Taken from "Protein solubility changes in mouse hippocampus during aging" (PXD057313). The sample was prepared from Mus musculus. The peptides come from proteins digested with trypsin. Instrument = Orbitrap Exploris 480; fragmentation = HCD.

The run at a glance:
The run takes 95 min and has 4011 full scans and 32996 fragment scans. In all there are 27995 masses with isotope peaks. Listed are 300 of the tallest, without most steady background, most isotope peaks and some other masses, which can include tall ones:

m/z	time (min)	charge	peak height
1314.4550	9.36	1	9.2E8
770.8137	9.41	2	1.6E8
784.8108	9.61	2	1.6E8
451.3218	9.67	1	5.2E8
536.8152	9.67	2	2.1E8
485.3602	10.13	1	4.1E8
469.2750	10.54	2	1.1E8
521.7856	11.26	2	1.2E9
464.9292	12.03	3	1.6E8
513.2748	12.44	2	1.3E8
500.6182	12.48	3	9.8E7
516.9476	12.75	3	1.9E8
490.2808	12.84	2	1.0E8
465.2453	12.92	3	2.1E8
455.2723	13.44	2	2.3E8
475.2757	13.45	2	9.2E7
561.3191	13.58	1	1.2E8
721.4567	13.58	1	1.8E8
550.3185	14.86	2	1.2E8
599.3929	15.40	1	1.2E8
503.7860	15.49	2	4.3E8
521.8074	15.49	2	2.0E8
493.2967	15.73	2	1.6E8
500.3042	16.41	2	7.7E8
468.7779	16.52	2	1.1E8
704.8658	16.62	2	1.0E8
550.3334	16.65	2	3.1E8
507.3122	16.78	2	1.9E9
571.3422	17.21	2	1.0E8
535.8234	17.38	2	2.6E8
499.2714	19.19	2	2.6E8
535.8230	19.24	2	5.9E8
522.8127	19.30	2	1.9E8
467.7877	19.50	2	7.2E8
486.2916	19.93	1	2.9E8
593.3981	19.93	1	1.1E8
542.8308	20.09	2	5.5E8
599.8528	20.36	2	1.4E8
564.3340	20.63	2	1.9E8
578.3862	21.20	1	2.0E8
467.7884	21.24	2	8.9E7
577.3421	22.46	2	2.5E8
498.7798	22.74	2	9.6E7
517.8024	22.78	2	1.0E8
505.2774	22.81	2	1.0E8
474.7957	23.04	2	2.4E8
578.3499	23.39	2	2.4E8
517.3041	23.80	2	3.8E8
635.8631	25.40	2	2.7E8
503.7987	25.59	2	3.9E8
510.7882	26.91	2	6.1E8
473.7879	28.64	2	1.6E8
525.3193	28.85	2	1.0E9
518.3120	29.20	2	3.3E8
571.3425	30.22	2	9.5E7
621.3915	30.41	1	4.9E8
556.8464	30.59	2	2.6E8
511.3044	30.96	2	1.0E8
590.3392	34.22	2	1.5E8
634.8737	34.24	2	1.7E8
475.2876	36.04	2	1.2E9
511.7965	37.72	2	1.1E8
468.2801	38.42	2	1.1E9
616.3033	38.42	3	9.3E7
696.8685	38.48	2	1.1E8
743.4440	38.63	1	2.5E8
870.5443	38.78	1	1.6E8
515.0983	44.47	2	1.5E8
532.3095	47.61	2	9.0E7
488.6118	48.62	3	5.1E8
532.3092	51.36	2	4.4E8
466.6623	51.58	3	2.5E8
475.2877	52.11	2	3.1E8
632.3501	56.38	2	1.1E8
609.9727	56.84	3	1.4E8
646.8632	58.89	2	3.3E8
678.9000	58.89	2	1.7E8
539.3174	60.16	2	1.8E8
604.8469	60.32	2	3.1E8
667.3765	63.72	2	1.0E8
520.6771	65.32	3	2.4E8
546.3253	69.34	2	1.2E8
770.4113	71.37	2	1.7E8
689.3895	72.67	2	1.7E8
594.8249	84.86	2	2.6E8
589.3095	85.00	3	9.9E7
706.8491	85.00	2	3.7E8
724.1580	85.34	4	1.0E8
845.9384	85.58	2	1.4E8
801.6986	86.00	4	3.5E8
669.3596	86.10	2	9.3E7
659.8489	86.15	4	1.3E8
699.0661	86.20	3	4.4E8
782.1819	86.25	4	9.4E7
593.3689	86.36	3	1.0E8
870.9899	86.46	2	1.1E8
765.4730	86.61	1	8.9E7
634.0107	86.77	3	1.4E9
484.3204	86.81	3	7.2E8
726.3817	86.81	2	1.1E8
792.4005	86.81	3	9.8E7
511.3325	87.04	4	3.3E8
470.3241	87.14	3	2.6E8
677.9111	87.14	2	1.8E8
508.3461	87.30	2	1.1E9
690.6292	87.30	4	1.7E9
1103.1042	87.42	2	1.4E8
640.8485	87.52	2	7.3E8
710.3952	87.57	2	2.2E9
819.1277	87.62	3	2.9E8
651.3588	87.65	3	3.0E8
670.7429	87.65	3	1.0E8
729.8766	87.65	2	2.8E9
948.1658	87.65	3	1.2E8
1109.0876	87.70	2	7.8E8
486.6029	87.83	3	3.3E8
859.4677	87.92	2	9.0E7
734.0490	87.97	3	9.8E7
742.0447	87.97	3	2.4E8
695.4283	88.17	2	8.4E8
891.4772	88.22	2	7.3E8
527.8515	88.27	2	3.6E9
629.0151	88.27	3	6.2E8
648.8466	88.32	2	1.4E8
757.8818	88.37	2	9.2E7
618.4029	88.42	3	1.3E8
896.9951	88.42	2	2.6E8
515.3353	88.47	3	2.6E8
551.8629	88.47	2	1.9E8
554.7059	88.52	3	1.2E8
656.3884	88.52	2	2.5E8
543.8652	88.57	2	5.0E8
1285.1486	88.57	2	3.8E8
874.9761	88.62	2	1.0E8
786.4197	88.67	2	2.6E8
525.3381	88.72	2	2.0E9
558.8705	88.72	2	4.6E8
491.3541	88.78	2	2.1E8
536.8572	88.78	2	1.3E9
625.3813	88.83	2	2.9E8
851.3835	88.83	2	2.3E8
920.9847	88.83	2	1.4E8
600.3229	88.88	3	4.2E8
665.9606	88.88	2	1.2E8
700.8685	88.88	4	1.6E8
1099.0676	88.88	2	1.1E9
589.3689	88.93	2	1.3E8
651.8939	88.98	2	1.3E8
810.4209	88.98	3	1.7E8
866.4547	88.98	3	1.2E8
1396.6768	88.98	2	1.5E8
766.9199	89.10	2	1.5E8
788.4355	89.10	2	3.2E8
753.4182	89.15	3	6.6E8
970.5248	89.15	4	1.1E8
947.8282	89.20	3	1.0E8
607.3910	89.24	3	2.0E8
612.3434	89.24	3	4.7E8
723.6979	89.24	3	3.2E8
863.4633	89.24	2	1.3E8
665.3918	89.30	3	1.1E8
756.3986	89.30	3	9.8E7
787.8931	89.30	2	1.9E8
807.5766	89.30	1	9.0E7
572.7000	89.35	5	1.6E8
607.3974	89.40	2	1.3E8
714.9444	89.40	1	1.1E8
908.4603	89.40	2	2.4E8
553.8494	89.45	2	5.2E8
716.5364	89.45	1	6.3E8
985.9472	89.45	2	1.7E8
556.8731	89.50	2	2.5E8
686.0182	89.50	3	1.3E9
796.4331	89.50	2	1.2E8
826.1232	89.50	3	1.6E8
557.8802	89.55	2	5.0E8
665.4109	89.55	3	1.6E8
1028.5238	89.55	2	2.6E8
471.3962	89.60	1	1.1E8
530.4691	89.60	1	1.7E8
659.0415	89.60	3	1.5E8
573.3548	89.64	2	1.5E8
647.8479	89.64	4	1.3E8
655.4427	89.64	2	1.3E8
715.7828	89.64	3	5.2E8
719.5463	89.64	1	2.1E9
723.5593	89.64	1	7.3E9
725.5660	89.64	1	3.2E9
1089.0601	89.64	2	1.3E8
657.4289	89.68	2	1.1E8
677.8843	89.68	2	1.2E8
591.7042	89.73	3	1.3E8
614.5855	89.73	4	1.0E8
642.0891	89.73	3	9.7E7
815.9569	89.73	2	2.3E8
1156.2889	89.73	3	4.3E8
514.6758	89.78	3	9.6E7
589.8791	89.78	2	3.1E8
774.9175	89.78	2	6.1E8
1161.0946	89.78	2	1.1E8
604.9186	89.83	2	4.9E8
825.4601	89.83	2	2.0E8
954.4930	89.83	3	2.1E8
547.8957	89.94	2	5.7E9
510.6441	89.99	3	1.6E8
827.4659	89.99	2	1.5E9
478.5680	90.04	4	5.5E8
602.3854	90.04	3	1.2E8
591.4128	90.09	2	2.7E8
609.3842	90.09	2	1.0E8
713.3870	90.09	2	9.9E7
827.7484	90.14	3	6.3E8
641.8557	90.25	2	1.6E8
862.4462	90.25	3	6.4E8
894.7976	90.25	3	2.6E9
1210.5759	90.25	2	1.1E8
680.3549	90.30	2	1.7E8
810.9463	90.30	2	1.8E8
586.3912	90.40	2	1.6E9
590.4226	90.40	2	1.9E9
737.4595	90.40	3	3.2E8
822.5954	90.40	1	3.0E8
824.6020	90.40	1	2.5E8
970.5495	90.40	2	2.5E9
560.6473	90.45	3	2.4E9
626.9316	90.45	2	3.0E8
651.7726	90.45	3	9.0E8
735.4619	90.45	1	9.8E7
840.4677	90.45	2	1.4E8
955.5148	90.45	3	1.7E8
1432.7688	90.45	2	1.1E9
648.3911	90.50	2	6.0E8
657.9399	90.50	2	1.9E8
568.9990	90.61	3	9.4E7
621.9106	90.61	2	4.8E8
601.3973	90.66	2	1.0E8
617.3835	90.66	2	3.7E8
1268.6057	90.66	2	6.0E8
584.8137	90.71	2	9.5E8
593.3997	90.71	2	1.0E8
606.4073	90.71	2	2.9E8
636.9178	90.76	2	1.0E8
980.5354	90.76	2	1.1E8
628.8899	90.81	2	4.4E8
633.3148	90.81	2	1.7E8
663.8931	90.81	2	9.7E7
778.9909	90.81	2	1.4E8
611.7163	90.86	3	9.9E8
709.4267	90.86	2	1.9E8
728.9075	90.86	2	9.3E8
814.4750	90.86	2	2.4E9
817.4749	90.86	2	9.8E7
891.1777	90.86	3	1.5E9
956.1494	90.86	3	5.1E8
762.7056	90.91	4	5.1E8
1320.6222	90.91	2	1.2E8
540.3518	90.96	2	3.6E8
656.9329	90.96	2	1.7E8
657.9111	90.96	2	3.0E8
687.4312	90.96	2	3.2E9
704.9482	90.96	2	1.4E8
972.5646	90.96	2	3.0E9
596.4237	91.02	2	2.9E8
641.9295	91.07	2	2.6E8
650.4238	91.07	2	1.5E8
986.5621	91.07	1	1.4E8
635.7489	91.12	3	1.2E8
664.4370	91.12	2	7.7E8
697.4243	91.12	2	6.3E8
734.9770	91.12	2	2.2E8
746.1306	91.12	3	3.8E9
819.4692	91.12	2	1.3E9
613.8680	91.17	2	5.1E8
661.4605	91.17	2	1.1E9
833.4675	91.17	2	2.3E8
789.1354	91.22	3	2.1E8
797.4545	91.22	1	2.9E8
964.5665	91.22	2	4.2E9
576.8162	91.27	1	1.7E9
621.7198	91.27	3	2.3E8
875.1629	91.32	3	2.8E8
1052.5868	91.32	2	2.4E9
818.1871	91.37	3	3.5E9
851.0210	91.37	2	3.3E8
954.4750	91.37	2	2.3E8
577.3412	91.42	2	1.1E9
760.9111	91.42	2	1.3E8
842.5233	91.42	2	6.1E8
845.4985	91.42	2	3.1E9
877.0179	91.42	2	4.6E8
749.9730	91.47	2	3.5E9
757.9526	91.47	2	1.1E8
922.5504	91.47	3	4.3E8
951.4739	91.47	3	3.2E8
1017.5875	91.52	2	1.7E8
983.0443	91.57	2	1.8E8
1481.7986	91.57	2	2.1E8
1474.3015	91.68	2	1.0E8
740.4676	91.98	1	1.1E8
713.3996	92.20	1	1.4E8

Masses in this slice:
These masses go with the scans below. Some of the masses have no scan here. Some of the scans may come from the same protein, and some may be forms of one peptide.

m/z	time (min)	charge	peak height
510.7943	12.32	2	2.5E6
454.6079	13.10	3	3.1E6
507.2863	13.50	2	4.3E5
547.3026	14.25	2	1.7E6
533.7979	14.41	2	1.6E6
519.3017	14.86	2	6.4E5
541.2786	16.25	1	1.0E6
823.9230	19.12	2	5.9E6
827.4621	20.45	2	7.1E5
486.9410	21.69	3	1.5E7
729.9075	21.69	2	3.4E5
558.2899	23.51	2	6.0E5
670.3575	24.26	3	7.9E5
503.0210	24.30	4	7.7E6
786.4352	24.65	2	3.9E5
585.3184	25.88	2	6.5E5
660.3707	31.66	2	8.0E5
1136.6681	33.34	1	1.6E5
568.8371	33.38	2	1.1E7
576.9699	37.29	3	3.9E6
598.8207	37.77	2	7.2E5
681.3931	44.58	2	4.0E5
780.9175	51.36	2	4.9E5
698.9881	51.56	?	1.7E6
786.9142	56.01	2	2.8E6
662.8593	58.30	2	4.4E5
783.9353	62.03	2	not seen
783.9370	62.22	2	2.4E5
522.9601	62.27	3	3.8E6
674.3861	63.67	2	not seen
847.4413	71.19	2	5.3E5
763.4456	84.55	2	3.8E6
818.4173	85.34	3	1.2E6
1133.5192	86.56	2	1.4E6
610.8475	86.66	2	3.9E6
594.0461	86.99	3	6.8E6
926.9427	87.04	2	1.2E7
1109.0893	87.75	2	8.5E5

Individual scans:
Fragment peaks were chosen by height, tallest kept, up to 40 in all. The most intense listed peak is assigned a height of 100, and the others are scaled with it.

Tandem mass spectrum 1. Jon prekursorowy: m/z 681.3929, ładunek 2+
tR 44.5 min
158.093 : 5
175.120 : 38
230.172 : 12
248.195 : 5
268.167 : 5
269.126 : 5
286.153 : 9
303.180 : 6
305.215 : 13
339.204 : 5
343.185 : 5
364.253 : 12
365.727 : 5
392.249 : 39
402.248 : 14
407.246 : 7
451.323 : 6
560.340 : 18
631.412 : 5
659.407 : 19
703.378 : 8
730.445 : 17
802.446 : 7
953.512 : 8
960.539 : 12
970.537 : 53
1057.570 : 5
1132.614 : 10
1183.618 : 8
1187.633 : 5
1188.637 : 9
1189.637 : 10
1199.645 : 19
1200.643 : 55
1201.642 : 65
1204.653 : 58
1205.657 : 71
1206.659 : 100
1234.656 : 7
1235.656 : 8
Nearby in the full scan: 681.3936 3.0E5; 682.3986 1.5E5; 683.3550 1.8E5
Proposed sequence: [TMTpro]-SPAVATEVQR (prob. 99%)
Fragment annotation: 158.093 y1-NH3, 175.120 y1, 268.167 int PAV, 286.153 y2-NH3, 303.180 y2, 305.215 tag ion, 339.204 int PAVA, 343.185 y6-H2O²⁺, 364.253 a1, 392.249 b1, 402.248 y3, 560.340 b3, 631.412 a4, 659.407 b4, 703.378 y6, 730.445 b5, 802.446 y7, 953.512 y9-NH3, 960.539 b7, 970.537 y9

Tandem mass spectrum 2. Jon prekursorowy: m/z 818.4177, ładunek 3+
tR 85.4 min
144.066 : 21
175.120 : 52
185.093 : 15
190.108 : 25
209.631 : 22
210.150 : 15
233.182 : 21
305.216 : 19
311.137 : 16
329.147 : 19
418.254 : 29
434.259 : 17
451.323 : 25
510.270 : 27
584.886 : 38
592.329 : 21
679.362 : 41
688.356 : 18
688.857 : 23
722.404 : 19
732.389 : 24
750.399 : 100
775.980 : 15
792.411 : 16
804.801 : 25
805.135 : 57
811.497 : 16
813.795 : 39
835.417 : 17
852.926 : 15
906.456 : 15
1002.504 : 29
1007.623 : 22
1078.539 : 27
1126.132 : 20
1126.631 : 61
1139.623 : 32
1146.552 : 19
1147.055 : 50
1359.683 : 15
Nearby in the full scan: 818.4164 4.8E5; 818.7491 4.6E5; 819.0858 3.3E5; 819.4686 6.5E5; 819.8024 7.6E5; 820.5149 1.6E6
Proposed sequence: [TMTpro]-ASESAPSGSPSATPLEFDSRR (prob. 90%)
Fragment annotation: 175.120 y1, 209.631 y3²⁺, 305.216 tag ion, 329.147 int PSGS, 418.254 y3, 510.270 y8²⁺, 592.329 b3, 679.362 b4, 688.356 y12²⁺, 688.857 y12²⁺ iso1, 722.404 a5, 732.389 b5-H2O, 750.399 b5, 1002.504 y8-NH3, 1078.539 b9

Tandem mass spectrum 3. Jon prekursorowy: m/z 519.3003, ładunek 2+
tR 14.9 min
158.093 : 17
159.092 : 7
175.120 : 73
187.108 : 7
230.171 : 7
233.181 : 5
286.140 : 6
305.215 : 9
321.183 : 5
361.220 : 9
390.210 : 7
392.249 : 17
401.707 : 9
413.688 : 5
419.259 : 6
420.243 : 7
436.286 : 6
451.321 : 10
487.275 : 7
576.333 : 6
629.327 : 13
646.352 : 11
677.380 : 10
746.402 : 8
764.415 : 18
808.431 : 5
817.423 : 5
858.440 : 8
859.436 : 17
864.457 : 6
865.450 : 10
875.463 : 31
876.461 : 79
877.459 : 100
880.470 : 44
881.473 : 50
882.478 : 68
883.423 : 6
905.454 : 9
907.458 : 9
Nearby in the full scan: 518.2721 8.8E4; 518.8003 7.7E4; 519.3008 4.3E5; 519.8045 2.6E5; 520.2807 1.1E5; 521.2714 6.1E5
Proposed sequence: [TMTpro]-SPSTSVR (prob. 99%)
Fragment annotation: 158.093 y1-NH3, 175.120 y1, 286.140 int PST, 305.215 tag ion, 361.220 y3, 392.249 b1, 576.333 b3, 629.327 y6-NH3, 646.352 y6, 677.380 b4, 746.402 b5-H2O, 764.415 b5

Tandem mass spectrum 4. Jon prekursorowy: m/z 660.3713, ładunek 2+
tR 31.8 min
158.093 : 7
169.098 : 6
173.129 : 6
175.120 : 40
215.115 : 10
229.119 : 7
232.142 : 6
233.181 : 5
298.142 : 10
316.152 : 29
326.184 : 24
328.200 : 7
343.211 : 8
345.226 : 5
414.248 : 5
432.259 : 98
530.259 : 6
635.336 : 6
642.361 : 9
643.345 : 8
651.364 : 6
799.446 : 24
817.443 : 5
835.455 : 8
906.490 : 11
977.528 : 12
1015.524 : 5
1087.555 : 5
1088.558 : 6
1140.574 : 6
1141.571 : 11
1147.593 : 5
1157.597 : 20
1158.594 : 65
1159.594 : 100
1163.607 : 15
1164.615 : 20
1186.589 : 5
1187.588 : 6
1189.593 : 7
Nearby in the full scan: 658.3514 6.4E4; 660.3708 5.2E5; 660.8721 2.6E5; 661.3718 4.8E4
Proposed sequence: [TMTpro]-SEGGLSAAPAR (prob. 99%)
Fragment annotation: 158.093 y1-NH3, 175.120 y1, 326.184 y3-NH3, 343.211 y3, 414.248 y4, 635.336 b4, 651.364 precursor-H2O²⁺, 799.446 y9, 817.443 b6-H2O, 835.455 b6, 906.490 b7, 977.528 b8

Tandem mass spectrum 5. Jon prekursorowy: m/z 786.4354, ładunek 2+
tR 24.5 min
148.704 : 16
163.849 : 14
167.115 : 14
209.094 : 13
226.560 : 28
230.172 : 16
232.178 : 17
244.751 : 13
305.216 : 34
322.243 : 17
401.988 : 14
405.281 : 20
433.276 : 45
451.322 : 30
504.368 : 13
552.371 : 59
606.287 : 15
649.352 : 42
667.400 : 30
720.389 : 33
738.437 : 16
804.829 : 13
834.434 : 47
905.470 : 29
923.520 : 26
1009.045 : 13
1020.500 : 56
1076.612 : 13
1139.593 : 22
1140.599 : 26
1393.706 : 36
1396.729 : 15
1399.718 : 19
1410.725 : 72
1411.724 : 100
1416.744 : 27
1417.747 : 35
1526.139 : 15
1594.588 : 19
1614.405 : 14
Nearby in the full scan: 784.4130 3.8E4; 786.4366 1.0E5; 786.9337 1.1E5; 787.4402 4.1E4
Proposed sequence: [TMTpro]-QSEANADTK[TMTpro] (prob. 99%)
Fragment annotation: 305.216 tag ion, 405.281 a1, 433.276 b1, 451.322 y1, 552.371 y2, 649.352 b3, 667.400 y3, 720.389 b4, 738.437 y4, 834.434 b5, 905.470 b6, 923.520 y6, 1020.500 b7, 1139.593 y8, 1140.599 y8 iso1

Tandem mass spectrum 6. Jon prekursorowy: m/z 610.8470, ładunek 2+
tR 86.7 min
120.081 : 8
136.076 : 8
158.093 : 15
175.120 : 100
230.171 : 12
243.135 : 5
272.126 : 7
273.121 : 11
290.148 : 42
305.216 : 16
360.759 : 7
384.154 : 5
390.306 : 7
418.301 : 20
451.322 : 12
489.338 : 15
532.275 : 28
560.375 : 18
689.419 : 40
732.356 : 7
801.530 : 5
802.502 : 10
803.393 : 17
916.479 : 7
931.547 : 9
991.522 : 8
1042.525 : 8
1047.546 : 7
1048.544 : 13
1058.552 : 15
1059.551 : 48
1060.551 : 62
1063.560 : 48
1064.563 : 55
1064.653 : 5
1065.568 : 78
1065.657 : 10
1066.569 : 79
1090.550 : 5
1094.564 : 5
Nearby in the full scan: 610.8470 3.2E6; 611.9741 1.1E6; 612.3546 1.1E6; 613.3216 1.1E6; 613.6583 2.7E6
Proposed sequence: [TMTpro]-LAAELEDR (prob. 99%)
Fragment annotation: 158.093 y1-NH3, 175.120 y1, 272.126 int AAE, 273.121 y2-NH3, 290.148 y2, 305.216 tag ion, 390.306 a1, 418.301 b1, 489.338 b2, 532.275 y4, 560.375 b3, 689.419 b4, 732.356 y6, 802.502 b5, 803.393 y7, 931.547 b6

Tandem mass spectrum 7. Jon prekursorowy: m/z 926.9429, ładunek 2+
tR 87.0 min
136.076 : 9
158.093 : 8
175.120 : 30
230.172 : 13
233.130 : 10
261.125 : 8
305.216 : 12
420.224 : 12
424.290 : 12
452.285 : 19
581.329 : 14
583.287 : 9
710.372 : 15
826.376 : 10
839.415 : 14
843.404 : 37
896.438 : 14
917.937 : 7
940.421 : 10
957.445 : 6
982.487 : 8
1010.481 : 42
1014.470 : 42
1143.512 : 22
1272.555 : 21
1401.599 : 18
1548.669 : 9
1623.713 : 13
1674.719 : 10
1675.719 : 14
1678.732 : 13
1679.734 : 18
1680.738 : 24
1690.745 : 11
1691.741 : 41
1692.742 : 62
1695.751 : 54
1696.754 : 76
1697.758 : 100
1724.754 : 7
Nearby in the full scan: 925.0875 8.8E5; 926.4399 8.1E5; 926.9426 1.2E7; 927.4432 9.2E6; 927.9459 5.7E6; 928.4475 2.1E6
Proposed sequence: [TMTpro]-FEEEGNPYYSSAR (prob. 99%)
Fragment annotation: 136.076 Imm-Y, 158.093 y1-NH3, 175.120 y1, 233.130 int PY-CO, 261.125 int PY, 305.216 tag ion, 420.224 y4, 424.290 a1, 452.285 b1, 581.329 b2, 583.287 y5, 710.372 b3, 826.376 y7-NH3, 839.415 b4, 843.404 y7, 896.438 b5, 917.937 precursor-H2O²⁺, 940.421 y8-NH3, 957.445 y8, 982.487 a6, 1010.481 b6, 1014.470 y9, 1143.512 y10, 1272.555 y11, 1401.599 y12

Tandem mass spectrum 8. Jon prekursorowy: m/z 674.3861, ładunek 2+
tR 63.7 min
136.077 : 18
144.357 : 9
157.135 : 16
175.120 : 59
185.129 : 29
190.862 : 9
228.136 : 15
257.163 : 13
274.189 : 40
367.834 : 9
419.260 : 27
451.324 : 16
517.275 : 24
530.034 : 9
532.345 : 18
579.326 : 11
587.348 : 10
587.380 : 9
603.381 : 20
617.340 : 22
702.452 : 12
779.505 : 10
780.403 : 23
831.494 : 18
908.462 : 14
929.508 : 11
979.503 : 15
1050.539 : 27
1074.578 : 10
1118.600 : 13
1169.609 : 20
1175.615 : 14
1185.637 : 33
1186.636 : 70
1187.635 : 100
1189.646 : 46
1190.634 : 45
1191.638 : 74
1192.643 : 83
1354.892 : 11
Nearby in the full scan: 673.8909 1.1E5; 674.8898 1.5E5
Proposed sequence: [TMTpro]-NIAVENEVR (prob. 99%)
Fragment annotation: 175.120 y1, 257.163 y2-NH3, 274.189 y2, 419.260 b1, 517.275 y4, 532.345 b2, 603.381 b3, 702.452 b4, 831.494 b5, 929.508 y8, 1074.578 b7

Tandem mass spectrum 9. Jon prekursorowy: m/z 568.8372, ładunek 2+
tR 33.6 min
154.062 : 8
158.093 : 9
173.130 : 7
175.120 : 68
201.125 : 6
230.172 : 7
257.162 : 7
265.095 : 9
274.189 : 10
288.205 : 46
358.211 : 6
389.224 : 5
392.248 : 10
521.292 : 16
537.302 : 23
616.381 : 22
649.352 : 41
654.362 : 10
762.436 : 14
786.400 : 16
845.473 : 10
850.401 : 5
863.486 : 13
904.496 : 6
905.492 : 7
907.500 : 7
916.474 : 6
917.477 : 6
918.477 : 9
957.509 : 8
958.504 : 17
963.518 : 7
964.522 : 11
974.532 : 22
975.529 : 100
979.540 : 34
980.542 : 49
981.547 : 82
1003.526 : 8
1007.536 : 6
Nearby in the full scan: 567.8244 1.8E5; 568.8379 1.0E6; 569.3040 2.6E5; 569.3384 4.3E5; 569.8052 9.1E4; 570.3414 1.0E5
Proposed sequence: [TMTpro]-SEQITVR (prob. 99%)
Fragment annotation: 158.093 y1-NH3, 175.120 y1, 257.162 y2-NH3, 274.189 y2, 358.211 y3-NH3, 392.248 b1, 521.292 b2, 616.381 y5, 649.352 b3, 762.436 b4, 845.473 b5-H2O, 863.486 b5

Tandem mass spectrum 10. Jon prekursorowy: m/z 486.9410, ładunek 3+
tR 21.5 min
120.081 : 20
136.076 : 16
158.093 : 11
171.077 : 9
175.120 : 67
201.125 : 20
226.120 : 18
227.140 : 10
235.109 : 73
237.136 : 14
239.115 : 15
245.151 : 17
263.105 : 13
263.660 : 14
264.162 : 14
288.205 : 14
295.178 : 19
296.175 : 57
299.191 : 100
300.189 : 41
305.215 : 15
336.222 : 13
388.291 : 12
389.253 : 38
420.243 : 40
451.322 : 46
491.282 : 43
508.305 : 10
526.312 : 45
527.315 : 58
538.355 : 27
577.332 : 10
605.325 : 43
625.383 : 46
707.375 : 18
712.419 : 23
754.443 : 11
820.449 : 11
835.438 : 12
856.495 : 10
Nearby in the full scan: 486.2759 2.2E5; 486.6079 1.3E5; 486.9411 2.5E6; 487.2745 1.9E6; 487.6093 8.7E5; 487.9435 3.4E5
Proposed sequence: [TMTpro]-DANTQVHTLR (prob. 99%)
Fragment annotation: 158.093 y1-NH3, 175.120 y1, 263.660 y4²⁺, 288.205 y2, 305.215 tag ion, 389.253 y3, 420.243 b1, 491.282 b2, 508.305 y4-H2O, 526.312 y4, 577.332 a3, 605.325 b3, 625.383 y5

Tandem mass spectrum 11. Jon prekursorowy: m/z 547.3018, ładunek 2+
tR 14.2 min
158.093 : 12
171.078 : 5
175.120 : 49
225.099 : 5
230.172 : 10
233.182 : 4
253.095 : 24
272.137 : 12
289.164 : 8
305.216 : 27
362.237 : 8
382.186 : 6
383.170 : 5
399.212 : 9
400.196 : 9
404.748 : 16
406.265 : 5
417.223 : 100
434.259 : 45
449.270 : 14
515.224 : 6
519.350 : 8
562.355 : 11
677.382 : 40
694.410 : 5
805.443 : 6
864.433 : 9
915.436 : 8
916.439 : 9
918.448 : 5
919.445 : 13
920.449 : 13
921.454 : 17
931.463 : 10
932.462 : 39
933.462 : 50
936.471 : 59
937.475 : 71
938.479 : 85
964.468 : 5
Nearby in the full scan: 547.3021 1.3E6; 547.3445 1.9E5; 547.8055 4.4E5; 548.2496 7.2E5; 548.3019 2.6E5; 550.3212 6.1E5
Proposed sequence: [TMTpro]-GSLDQNR (prob. 99%)
Fragment annotation: 158.093 y1-NH3, 175.120 y1, 272.137 y2-NH3, 289.164 y2, 305.216 tag ion, 362.237 b1, 399.212 y3-H2O, 400.196 y3-NH3, 417.223 y3, 449.270 b2, 515.224 y4-NH3, 562.355 b3, 677.382 b4, 805.443 b5

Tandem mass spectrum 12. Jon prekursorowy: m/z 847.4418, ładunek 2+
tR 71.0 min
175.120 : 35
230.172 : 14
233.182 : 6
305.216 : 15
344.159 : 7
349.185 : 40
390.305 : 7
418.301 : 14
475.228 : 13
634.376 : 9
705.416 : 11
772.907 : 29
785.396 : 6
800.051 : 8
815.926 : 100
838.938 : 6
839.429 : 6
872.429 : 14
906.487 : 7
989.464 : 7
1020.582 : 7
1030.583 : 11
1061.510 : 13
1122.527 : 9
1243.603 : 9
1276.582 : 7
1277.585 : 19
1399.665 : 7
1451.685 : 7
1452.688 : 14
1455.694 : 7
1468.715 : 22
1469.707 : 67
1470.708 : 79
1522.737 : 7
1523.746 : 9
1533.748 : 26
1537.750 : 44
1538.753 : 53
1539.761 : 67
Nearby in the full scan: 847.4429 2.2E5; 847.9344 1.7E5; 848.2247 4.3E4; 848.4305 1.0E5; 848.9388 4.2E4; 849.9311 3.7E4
Proposed sequence: [TMTpro]-LSEASGGLAENGER (prob. 90%)
Fragment annotation: 175.120 y1, 305.216 tag ion, 344.159 y3-NH3, 390.305 a1, 418.301 b1, 475.228 y4, 634.376 b3, 705.416 b4, 906.487 b7, 989.464 y10, 1276.582 y13

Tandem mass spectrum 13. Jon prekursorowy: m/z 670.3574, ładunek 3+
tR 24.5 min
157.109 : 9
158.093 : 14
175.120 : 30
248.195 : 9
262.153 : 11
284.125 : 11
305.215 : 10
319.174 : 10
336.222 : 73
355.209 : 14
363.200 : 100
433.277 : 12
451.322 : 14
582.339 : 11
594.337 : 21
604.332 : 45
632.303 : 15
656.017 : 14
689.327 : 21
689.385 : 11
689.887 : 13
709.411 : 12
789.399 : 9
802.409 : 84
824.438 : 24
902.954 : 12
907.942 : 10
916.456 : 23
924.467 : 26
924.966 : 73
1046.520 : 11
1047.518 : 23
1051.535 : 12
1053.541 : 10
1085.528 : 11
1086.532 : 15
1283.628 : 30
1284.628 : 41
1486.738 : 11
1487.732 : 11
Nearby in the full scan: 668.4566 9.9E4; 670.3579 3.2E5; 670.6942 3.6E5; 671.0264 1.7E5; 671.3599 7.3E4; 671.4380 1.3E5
Proposed sequence: [TMTpro]-QHRPTPADLGPGDTSR (prob. 99%)
Fragment annotation: 157.109 y1-H2O, 158.093 y1-NH3, 175.120 y1, 262.153 y2, 284.125 int PAD, 305.215 tag ion, 355.209 b3-NH3²⁺, 363.200 y3, 433.277 b1, 604.332 b8²⁺, 632.303 y6, 689.327 y7, 689.385 b10²⁺, 689.887 b10²⁺ iso1, 709.411 b3-NH3, 802.409 y8, 1085.528 y11, 1283.628 y13, 1284.628 y13 iso1

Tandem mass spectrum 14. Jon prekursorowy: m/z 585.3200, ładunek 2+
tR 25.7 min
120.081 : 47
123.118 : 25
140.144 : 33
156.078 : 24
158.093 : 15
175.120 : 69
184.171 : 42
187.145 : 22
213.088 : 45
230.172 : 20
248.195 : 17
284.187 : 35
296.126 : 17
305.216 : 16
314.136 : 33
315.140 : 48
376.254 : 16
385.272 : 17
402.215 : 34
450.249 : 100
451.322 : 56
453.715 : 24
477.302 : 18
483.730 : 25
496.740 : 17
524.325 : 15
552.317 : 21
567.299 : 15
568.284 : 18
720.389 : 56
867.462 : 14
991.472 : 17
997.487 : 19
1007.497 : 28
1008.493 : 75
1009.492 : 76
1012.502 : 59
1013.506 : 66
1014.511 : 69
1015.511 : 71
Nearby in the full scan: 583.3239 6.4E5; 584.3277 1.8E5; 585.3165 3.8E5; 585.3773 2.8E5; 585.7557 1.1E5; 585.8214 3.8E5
Proposed sequence: [TMTpro]-ATQDFQR (prob. 99%)
Fragment annotation: 120.081 Imm-F, 158.093 y1-NH3, 175.120 y1, 305.216 tag ion, 376.254 b1, 450.249 y3, 477.302 b2, 720.389 b4, 867.462 b5

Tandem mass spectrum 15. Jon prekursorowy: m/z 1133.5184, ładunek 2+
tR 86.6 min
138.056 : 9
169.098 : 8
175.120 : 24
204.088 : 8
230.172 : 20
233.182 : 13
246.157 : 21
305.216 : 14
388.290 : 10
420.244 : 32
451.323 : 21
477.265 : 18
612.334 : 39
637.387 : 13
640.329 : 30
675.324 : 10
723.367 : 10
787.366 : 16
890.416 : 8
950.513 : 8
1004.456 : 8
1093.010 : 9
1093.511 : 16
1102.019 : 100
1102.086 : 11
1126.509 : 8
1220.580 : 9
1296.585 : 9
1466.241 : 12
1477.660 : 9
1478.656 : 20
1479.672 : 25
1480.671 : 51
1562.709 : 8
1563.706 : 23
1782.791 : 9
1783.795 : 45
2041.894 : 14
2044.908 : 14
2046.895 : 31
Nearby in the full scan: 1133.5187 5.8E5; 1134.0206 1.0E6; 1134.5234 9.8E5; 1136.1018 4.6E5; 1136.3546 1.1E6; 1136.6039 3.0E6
Proposed sequence: [TMTpro]-DGYM[Oxidation]PSQYNSQNWEAR (prob. 99%)
Fragment annotation: 175.120 y1, 246.157 y2, 305.216 tag ion, 420.244 b1, 477.265 b2, 612.334 a3, 640.329 b3, 675.324 y5, 723.367 b4-CH4SO, 787.366 b4, 890.416 y7, 1004.456 y8, 1479.672 y12, 1562.709 y13-CH4SO, 1782.791 y15-CH4SO

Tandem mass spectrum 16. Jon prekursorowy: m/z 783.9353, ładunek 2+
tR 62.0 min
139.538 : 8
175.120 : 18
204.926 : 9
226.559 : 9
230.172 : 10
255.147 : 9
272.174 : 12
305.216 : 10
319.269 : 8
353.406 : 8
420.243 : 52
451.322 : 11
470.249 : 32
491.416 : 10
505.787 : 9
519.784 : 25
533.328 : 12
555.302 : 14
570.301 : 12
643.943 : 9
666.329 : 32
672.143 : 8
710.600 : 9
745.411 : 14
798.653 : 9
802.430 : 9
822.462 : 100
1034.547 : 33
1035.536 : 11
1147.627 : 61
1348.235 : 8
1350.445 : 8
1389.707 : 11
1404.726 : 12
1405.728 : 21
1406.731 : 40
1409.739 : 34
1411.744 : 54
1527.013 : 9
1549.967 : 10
Proposed sequence: [TMTpro]-DLPDGHVAVSPR (prob. 99%)
Fragment annotation: 175.120 y1, 255.147 y2-NH3, 272.174 y2, 305.216 tag ion, 420.243 b1, 470.249 b6²⁺, 519.784 b7²⁺, 533.328 b2, 555.302 b8²⁺, 745.411 b4, 802.430 b5, 822.462 y8, 1034.547 y10, 1147.627 y11

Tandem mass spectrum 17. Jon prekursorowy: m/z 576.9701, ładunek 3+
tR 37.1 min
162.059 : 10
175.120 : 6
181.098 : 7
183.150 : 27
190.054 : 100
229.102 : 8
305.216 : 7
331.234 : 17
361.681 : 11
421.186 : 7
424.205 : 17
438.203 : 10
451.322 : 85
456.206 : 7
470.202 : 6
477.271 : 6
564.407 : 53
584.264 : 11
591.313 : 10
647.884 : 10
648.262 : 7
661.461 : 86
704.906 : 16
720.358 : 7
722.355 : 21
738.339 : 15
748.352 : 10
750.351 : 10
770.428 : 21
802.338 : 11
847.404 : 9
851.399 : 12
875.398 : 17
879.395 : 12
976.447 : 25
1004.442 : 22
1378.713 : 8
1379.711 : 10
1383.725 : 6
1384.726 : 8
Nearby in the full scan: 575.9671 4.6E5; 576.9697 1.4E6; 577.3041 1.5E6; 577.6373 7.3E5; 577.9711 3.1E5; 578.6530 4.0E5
Proposed sequence: [Acetyl]-M[Oxidation]MNGRPGHEPLK[TMTpro] (prob. 99%)
Fragment annotation: 162.059 a1, 190.054 b1, 305.216 tag ion, 331.234 y3²⁺, 421.186 int PGHE, 451.322 y1, 470.202 b8²⁺, 564.407 y2, 584.264 b5-CH4SO, 647.884 y9²⁺, 648.262 b5, 661.461 y3, 704.906 y10²⁺, 738.339 b7-CH4SO, 770.428 y11²⁺, 802.338 b7, 875.398 b8-CH4SO, 1004.442 b9-CH4SO

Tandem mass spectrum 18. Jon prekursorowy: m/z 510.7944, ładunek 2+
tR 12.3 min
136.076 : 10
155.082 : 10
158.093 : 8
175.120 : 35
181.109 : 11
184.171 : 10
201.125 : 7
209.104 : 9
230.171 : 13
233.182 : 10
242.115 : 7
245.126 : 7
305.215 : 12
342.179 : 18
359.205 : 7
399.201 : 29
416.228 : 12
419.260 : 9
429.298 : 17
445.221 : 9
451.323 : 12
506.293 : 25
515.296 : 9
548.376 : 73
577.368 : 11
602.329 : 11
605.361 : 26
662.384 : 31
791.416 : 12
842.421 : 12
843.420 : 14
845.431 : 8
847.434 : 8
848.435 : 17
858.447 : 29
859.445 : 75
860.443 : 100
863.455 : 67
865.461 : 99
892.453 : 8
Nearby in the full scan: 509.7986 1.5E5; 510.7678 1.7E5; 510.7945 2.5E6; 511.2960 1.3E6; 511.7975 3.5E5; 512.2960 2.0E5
Proposed sequence: [TMTpro]-NSVGPSR (prob. 99%)
Fragment annotation: 158.093 y1-NH3, 175.120 y1, 242.115 int GPS, 245.126 y2-NH3, 305.215 tag ion, 342.179 y3-NH3, 359.205 y3, 399.201 y4-NH3, 416.228 y4, 419.260 b1, 506.293 b2, 515.296 y5, 577.368 a3, 602.329 y6, 605.361 b3, 662.384 b4

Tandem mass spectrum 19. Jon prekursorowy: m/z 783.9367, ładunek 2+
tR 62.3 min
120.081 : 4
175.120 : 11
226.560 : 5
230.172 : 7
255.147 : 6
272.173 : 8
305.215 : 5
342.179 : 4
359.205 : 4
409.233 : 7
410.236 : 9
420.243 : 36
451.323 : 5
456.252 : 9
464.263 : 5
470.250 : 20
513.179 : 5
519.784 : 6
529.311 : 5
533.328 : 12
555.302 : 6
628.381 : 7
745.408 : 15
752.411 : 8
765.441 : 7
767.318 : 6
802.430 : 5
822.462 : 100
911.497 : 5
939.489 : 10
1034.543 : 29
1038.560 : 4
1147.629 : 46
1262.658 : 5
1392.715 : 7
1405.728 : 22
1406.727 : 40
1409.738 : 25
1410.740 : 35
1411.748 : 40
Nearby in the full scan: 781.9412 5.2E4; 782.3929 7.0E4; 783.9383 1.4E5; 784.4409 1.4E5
The same precursor as scan 16 and at about the same time. Recurring here: scan 16's b6²⁺, b7²⁺, b8²⁺, y1, y2, y8, y10 and y11.
Proposed sequence: [TMTpro]-DLPDGHVAVSPR (prob. 99%)
Fragment annotation: 175.120 y1, 255.147 y2-NH3, 272.173 y2, 305.215 tag ion, 342.179 y3-NH3, 359.205 y3, 420.243 b1, 470.250 b6²⁺, 519.784 b7²⁺, 529.311 y5, 533.328 b2, 555.302 b8²⁺, 628.381 y6, 745.408 b4, 765.441 y7, 802.430 b5, 822.462 y8, 911.497 a6, 939.489 b6, 1034.543 y10, 1038.560 b7, 1147.629 y11

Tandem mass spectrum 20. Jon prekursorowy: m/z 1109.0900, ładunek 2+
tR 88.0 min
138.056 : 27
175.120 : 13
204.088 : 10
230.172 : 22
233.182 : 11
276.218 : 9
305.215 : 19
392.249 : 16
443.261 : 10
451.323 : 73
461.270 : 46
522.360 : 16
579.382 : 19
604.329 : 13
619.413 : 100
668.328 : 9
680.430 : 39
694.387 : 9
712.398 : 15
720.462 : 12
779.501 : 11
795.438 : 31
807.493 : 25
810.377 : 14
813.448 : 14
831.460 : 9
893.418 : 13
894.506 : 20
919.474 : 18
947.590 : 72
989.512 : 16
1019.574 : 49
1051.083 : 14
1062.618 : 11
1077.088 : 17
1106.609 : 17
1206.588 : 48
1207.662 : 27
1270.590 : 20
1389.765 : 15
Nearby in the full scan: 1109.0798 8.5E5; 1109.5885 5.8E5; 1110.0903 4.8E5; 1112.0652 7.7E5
Proposed sequence: [TMTpro]-M[Oxidation]SESLDTADPAVTGAK[TMTpro] (prob. 99%)
Fragment annotation: 305.215 tag ion, 451.323 y1, 522.360 y2, 579.382 y3, 604.329 b3-CH4SO, 668.328 b3, 680.430 y4, 779.501 y5, 919.474 b6-CH4SO, 947.590 y7, 1062.618 y8, 1077.088 precursor-CH4SO²⁺, 1206.588 b9-CH4SO, 1270.590 b9

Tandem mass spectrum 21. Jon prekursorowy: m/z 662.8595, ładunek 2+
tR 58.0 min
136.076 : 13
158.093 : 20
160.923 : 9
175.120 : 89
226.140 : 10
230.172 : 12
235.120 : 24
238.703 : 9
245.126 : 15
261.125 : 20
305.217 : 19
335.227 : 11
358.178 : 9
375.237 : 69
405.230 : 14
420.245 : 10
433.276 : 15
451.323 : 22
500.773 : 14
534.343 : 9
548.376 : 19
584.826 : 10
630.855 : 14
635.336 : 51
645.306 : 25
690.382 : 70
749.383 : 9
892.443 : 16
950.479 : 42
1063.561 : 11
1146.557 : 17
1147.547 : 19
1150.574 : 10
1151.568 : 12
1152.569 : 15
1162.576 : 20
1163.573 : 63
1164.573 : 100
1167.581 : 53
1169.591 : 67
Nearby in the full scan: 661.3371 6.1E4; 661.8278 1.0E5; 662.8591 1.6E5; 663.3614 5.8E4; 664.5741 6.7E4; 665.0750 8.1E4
Proposed sequence: [TMTpro]-QSDLSDLSR (prob. 99%)
Fragment annotation: 158.093 y1-NH3, 175.120 y1, 245.126 y2-NH3, 305.217 tag ion, 375.237 y3, 433.276 b1, 635.336 b3, 690.382 y6, 892.443 y8, 950.479 b6, 1063.561 b7

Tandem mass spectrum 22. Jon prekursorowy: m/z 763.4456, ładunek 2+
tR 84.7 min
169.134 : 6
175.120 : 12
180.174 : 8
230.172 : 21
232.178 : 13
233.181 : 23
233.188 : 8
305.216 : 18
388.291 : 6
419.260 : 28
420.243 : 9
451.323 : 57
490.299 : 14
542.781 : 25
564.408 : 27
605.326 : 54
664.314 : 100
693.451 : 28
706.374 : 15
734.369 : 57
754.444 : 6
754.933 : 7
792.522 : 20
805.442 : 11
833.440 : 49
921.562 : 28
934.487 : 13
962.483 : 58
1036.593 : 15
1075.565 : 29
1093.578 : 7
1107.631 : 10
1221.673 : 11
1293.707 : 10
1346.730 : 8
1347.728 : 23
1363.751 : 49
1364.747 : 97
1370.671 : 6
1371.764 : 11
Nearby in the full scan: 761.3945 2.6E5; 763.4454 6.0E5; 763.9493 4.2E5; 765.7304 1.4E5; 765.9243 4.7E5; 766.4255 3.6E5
Proposed sequence: [TMTpro]-NADEVELK[TMTpro] (prob. 99%)
Fragment annotation: 305.216 tag ion, 419.260 b1, 451.323 y1, 490.299 b2, 564.408 y2, 605.326 b3, 693.451 y3, 706.374 a4, 734.369 b4, 754.444 precursor-H2O²⁺, 754.933 precursor-NH3²⁺, 792.522 y4, 805.442 a5, 833.440 b5, 921.562 y5, 934.487 a6, 962.483 b6, 1036.593 y6, 1075.565 b7, 1107.631 y7

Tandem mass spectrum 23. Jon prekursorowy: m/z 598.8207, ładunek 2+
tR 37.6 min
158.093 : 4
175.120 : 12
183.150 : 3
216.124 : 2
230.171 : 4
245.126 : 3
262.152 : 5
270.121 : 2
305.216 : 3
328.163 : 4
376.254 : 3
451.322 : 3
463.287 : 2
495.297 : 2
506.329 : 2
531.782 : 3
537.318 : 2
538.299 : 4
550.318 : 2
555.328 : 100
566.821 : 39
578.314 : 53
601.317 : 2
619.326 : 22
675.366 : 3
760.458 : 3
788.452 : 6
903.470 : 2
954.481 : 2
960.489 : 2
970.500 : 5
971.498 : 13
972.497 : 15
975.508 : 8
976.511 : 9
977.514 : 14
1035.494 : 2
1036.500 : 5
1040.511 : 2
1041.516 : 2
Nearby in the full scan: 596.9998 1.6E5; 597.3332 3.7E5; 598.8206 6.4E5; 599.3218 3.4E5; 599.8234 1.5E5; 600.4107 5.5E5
Proposed sequence: [TMTpro]-ASDPLM[Oxidation]SR (prob. 99%)
Fragment annotation: 158.093 y1-NH3, 175.120 y1, 245.126 y2-NH3, 262.152 y2, 305.216 tag ion, 376.254 b1, 463.287 b2, 550.318 a3, 555.328 y5-CH4SO, 566.821 precursor-CH4SO²⁺, 578.314 b3, 601.317 y5-H2O, 619.326 y5, 675.366 b4, 760.458 a5, 788.452 b5

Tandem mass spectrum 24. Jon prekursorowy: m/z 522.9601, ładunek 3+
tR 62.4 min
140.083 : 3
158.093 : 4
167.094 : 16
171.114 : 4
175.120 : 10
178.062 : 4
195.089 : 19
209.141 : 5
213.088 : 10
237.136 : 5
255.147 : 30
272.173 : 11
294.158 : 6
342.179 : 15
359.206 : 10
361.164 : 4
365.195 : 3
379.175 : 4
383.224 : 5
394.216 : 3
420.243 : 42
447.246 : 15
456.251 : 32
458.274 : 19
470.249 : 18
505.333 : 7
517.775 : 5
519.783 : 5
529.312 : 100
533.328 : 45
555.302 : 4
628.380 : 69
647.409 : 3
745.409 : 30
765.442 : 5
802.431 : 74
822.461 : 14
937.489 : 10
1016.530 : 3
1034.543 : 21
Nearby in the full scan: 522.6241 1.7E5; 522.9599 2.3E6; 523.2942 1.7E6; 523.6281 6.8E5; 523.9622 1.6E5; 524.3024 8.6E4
The same neutral mass as scan 19, at another charge and at about the same time. Shared peaks include that scan's y1, y2, y3, y5, y6, y7, y8 and y10.
Proposed sequence: [TMTpro]-DLPDGHVAVSPR (prob. 99%)
Fragment annotation: 158.093 y1-NH3, 167.094 int GH-CO, 171.114 int VA, 175.120 y1, 195.089 int GH, 209.141 int HV-CO, 213.088 int PD, 237.136 int HV, 255.147 y2-NH3, 272.173 y2, 294.158 int GHV, 342.179 y3-NH3, 359.206 y3, 365.195 int GHVA, 383.224 y7²⁺, 420.243 b1, 458.274 y4, 470.249 b6²⁺, 505.333 a2, 517.775 y10²⁺, 519.783 b7²⁺, 529.312 y5, 533.328 b2, 555.302 b8²⁺, 628.380 y6, 745.409 b4, 765.442 y7, 802.431 b5, 822.461 y8, 937.489 y9, 1016.530 y10-H2O, 1034.543 y10

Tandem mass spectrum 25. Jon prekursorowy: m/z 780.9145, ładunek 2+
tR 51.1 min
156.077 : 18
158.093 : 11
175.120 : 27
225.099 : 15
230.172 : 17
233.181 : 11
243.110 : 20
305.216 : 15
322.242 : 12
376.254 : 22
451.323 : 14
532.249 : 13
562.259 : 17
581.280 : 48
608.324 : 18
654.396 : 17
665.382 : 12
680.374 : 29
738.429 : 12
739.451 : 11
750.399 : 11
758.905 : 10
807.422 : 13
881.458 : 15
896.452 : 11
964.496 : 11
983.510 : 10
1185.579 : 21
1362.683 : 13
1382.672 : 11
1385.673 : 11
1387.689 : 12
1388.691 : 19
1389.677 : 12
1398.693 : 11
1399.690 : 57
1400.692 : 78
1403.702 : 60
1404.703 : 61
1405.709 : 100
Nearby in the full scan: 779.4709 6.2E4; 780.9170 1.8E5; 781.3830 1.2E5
Proposed sequence: [TMTpro]-ASTTSETIQYR (prob. 90%)
Fragment annotation: 158.093 y1-NH3, 175.120 y1, 305.216 tag ion, 376.254 b1, 665.382 b4, 680.374 y5, 881.458 b6, 896.452 y7, 964.496 b7-H2O, 1185.579 y10

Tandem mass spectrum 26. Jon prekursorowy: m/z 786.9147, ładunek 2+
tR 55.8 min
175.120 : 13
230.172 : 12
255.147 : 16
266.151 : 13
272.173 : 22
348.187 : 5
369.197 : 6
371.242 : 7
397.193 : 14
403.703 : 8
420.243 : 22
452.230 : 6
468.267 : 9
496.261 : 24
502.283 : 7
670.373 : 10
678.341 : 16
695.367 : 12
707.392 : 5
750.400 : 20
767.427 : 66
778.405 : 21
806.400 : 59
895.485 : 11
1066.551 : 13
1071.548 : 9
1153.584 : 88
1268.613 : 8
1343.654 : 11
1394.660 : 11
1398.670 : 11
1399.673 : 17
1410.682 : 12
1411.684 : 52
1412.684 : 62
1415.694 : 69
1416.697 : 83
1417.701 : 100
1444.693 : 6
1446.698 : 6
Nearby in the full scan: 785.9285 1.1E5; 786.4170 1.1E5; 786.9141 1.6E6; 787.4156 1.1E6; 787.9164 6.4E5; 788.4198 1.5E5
Proposed sequence: [TMTpro]-DSGNQPPAMVPR (prob. 99%)
Fragment annotation: 175.120 y1, 255.147 y2-NH3, 266.151 int PPA, 272.173 y2, 371.242 y3, 397.193 int PPAM, 420.243 b1, 496.261 int PPAMV, 502.283 y4, 670.373 y6, 678.341 b4, 750.400 y7-NH3, 767.427 y7, 778.405 precursor-NH3²⁺, 806.400 b5, 895.485 y8, 1066.551 y10, 1071.548 b8, 1153.584 y11

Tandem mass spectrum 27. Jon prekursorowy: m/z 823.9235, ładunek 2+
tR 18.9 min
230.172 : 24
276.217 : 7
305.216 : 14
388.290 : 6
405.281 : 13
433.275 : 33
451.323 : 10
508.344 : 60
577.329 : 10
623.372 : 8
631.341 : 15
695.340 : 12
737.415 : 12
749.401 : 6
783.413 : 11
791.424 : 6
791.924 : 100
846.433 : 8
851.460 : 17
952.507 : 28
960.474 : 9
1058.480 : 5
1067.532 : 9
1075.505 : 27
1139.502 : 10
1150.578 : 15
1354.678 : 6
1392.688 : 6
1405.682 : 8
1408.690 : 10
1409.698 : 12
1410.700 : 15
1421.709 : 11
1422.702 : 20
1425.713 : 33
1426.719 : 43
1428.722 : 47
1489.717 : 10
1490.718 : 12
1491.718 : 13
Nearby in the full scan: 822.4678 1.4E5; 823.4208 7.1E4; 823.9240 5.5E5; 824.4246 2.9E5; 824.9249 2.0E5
Proposed sequence: [TMTpro]-QM[Oxidation]DTNNDGK[TMTpro] (prob. 99%)
Fragment annotation: 305.216 tag ion, 405.281 a1, 433.275 b1, 451.323 y1, 508.344 y2, 623.372 y3, 631.341 b3-CH4SO, 695.340 b3, 737.415 y4, 791.924 precursor-CH4SO²⁺, 846.433 b5-CH4SO, 851.460 y5, 952.507 y6, 960.474 b6-CH4SO, 1067.532 y7, 1075.505 b7-CH4SO, 1139.502 b7, 1150.578 y8-CH4SO

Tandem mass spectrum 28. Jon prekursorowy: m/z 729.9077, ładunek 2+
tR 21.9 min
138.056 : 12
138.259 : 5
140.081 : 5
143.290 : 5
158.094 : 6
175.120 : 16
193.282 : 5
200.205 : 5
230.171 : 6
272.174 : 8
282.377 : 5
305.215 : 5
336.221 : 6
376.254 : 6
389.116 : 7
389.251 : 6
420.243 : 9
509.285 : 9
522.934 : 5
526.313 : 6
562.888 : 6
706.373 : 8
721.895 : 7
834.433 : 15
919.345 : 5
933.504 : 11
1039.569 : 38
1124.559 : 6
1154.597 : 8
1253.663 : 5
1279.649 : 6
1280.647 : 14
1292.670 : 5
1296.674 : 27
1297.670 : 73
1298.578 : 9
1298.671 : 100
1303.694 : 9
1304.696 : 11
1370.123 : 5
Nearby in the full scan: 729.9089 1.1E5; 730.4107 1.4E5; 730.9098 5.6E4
Same neutral mass as scan 10, at another charge and at about the same time. Shared peaks include scan 10's b1, y1, y3 and y4.
Proposed sequence: [TMTpro]-DANTQVHTLR (prob. 99%)
Fragment annotation: 158.094 y1-NH3, 175.120 y1, 305.215 tag ion, 389.251 y3, 420.243 b1, 509.285 y4-NH3, 526.313 y4, 706.373 b4, 834.433 b5, 933.504 b6, 1039.569 y9

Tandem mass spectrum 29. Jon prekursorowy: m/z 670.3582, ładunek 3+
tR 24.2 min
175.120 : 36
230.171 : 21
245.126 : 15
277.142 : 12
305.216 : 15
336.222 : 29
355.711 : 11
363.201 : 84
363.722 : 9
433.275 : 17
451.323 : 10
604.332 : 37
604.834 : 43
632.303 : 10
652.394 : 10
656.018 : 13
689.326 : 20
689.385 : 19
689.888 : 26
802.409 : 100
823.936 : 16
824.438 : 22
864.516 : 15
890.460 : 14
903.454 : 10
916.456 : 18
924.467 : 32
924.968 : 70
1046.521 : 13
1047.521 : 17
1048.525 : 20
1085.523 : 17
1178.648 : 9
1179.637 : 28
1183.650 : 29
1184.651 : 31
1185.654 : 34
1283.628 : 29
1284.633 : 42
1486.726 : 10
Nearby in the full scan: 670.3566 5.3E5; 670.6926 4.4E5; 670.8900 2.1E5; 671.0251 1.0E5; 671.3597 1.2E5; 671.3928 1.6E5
The same precursor as scan 13 and at about the same time. The peaks in common include scan 13's b10²⁺, y1, y3, y6, y7, y8, y11 and y13.
Proposed sequence: [TMTpro]-QHRPTPADLGPGDTSR (prob. 99%)
Fragment annotation: 175.120 y1, 245.126 y2-NH3, 305.216 tag ion, 363.201 y3, 363.722 b3²⁺, 433.275 b1, 604.332 b8²⁺, 604.834 b8²⁺ iso1, 632.303 y6, 689.326 y7, 689.385 b10²⁺, 689.888 b10²⁺ iso1, 802.409 y8, 823.936 b13²⁺, 824.438 b13²⁺ iso1, 1085.523 y11, 1283.628 y13, 1284.633 y13 iso1

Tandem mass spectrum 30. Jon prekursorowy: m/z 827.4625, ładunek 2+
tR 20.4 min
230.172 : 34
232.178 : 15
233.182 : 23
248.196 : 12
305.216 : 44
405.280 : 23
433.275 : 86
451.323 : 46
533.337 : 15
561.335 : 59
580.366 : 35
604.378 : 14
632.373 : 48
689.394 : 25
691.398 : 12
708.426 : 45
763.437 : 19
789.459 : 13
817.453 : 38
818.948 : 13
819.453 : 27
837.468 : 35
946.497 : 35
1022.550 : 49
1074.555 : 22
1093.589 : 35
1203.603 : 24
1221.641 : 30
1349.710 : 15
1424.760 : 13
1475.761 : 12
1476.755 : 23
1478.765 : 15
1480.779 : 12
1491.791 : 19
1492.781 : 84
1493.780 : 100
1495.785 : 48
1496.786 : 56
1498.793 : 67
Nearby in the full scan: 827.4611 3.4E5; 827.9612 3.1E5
Proposed sequence: [TMTpro]-QQAGQEQEK[TMTpro] (prob. 99%)
Fragment annotation: 305.216 tag ion, 405.280 a1, 433.275 b1, 451.323 y1, 533.337 a2, 561.335 b2, 580.366 y2, 604.378 a3, 632.373 b3, 689.394 b4, 691.398 y3-NH3, 708.426 y3, 789.459 a5, 817.453 b5, 818.948 precursor-NH3²⁺, 819.453 y4-H2O, 837.468 y4, 946.497 b6, 1022.550 y6, 1074.555 b7, 1093.589 y7, 1203.603 b8, 1221.641 y8

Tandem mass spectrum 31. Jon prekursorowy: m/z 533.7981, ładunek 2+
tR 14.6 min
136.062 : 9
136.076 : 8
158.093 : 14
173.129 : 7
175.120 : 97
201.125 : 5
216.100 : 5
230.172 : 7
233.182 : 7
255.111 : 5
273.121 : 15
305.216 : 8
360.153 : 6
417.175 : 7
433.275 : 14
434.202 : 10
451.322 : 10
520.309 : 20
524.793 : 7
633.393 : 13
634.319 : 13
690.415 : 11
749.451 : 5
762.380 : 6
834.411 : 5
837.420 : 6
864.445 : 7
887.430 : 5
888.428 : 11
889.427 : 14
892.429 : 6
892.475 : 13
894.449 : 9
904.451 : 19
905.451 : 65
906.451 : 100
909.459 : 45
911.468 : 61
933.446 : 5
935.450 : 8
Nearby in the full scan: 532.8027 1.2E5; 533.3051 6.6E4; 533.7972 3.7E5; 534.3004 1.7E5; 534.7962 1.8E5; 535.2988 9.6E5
Proposed sequence: [TMTpro]-QSLGSDR (prob. 99%)
Fragment annotation: 158.093 y1-NH3, 175.120 y1, 273.121 y2-NH3, 305.216 tag ion, 360.153 y3-NH3, 417.175 y4-NH3, 433.275 b1, 434.202 y4, 520.309 b2, 524.793 precursor-H2O²⁺, 633.393 b3, 634.319 y6, 690.415 b4, 892.475 b6

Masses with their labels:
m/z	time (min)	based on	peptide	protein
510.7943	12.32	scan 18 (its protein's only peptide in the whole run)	[TMTpro]-NSVGPSR	Dnajb4 (rests on one peptide)
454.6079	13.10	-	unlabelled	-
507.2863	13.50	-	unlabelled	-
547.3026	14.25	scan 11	[TMTpro]-GSLDQNR	Gss
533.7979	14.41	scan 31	[TMTpro]-QSLGSDR	Usp31
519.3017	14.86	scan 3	[TMTpro]-SPSTSVR	Usp31
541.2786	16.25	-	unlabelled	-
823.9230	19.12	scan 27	[TMTpro]-QM[Oxidation]DTNNDGK[TMTpro]	Hpca (or a close relative)
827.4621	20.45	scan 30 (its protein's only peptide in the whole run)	[TMTpro]-QQAGQEQEK[TMTpro]	Zwint (rests on one peptide)
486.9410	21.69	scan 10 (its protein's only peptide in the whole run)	[TMTpro]-DANTQVHTLR	Fmnl2 (rests on one peptide)
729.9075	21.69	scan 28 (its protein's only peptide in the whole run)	[TMTpro]-DANTQVHTLR	Fmnl2 (rests on one peptide)
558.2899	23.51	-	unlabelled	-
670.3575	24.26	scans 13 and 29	[TMTpro]-QHRPTPADLGPGDTSR	Cep170b
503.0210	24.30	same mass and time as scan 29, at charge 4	[TMTpro]-QHRPTPADLGPGDTSR	Cep170b
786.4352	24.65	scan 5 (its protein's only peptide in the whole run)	[TMTpro]-QSEANADTK[TMTpro]	Nalcn (rests on one peptide)
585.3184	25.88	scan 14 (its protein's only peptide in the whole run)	[TMTpro]-ATQDFQR	Sh3bp5 (rests on one peptide)
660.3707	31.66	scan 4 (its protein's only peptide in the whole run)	[TMTpro]-SEGGLSAAPAR	Ap3s2 (rests on one peptide)
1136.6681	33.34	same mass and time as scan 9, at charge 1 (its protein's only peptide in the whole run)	[TMTpro]-SEQITVR	Dpp10 (rests on one peptide)
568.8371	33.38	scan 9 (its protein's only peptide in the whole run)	[TMTpro]-SEQITVR	Dpp10 (rests on one peptide)
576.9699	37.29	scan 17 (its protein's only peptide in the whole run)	[Acetyl]-M[Oxidation]MNGRPGHEPLK[TMTpro]	Ndufc2 (rests on one peptide)
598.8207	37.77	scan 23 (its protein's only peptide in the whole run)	[TMTpro]-ASDPLM[Oxidation]SR	Rapgef2 (rests on one peptide)
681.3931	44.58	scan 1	[TMTpro]-SPAVATEVQR	Eif4g3
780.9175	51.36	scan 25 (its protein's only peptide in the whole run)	[TMTpro]-ASTTSETIQYR	Crhr1 (or a close relative) (rests on one peptide)
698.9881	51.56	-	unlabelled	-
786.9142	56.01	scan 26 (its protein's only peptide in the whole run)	[TMTpro]-DSGNQPPAMVPR	Gstk1 (rests on one peptide)
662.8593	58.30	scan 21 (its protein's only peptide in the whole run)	[TMTpro]-QSDLSDLSR	Ankrd27 (rests on one peptide)
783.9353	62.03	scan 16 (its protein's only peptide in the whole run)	[TMTpro]-DLPDGHVAVSPR	Camsap3 (rests on one peptide)
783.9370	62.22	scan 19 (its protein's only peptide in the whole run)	[TMTpro]-DLPDGHVAVSPR	Camsap3 (rests on one peptide)
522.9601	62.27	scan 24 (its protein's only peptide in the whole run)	[TMTpro]-DLPDGHVAVSPR	Camsap3 (rests on one peptide)
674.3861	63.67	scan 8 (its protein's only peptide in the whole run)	[TMTpro]-NIAVENEVR	Ashwin (Q922M7) (rests on one peptide)
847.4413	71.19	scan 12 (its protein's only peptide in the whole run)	[TMTpro]-LSEASGGLAENGER	Zc3h15 (rests on one peptide)
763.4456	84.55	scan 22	[TMTpro]-NADEVELK[TMTpro]	Col12a1
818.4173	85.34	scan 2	[TMTpro]-ASESAPSGSPSATPLEFDSRR	a variant or close relative of Eif4g3
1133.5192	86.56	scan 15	[TMTpro]-DGYM[Oxidation]PSQYNSQNWEAR	Gss
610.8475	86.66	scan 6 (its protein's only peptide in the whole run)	[TMTpro]-LAAELEDR	Rprd1b (rests on one peptide)
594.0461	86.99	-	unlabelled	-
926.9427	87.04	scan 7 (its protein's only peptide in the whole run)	[TMTpro]-FEEEGNPYYSSAR	Mccc2 (rests on one peptide)
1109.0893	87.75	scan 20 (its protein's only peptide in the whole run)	[TMTpro]-M[Oxidation]SESLDTADPAVTGAK[TMTpro]	Rab3a (rests on one peptide)

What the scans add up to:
- Scans 1 and 2: 2 peptides of Eukaryotic translation initiation factor 4 gamma 3 (Eif4g3, Q80XI3) or of its close relatives.
- Scans 3 and 31: 2 peptides of ubiquitinyl hydrolase 1 (Usp31, E9Q6Y8). These scans cover residues 1153-1159 and 1200-1206 of its 1344 residues.
- Scans 11 and 15: 2 peptides of Glutathione synthetase (Gss, P51855). These scans cover residues 246-252 and 268-283 of its 474 residues.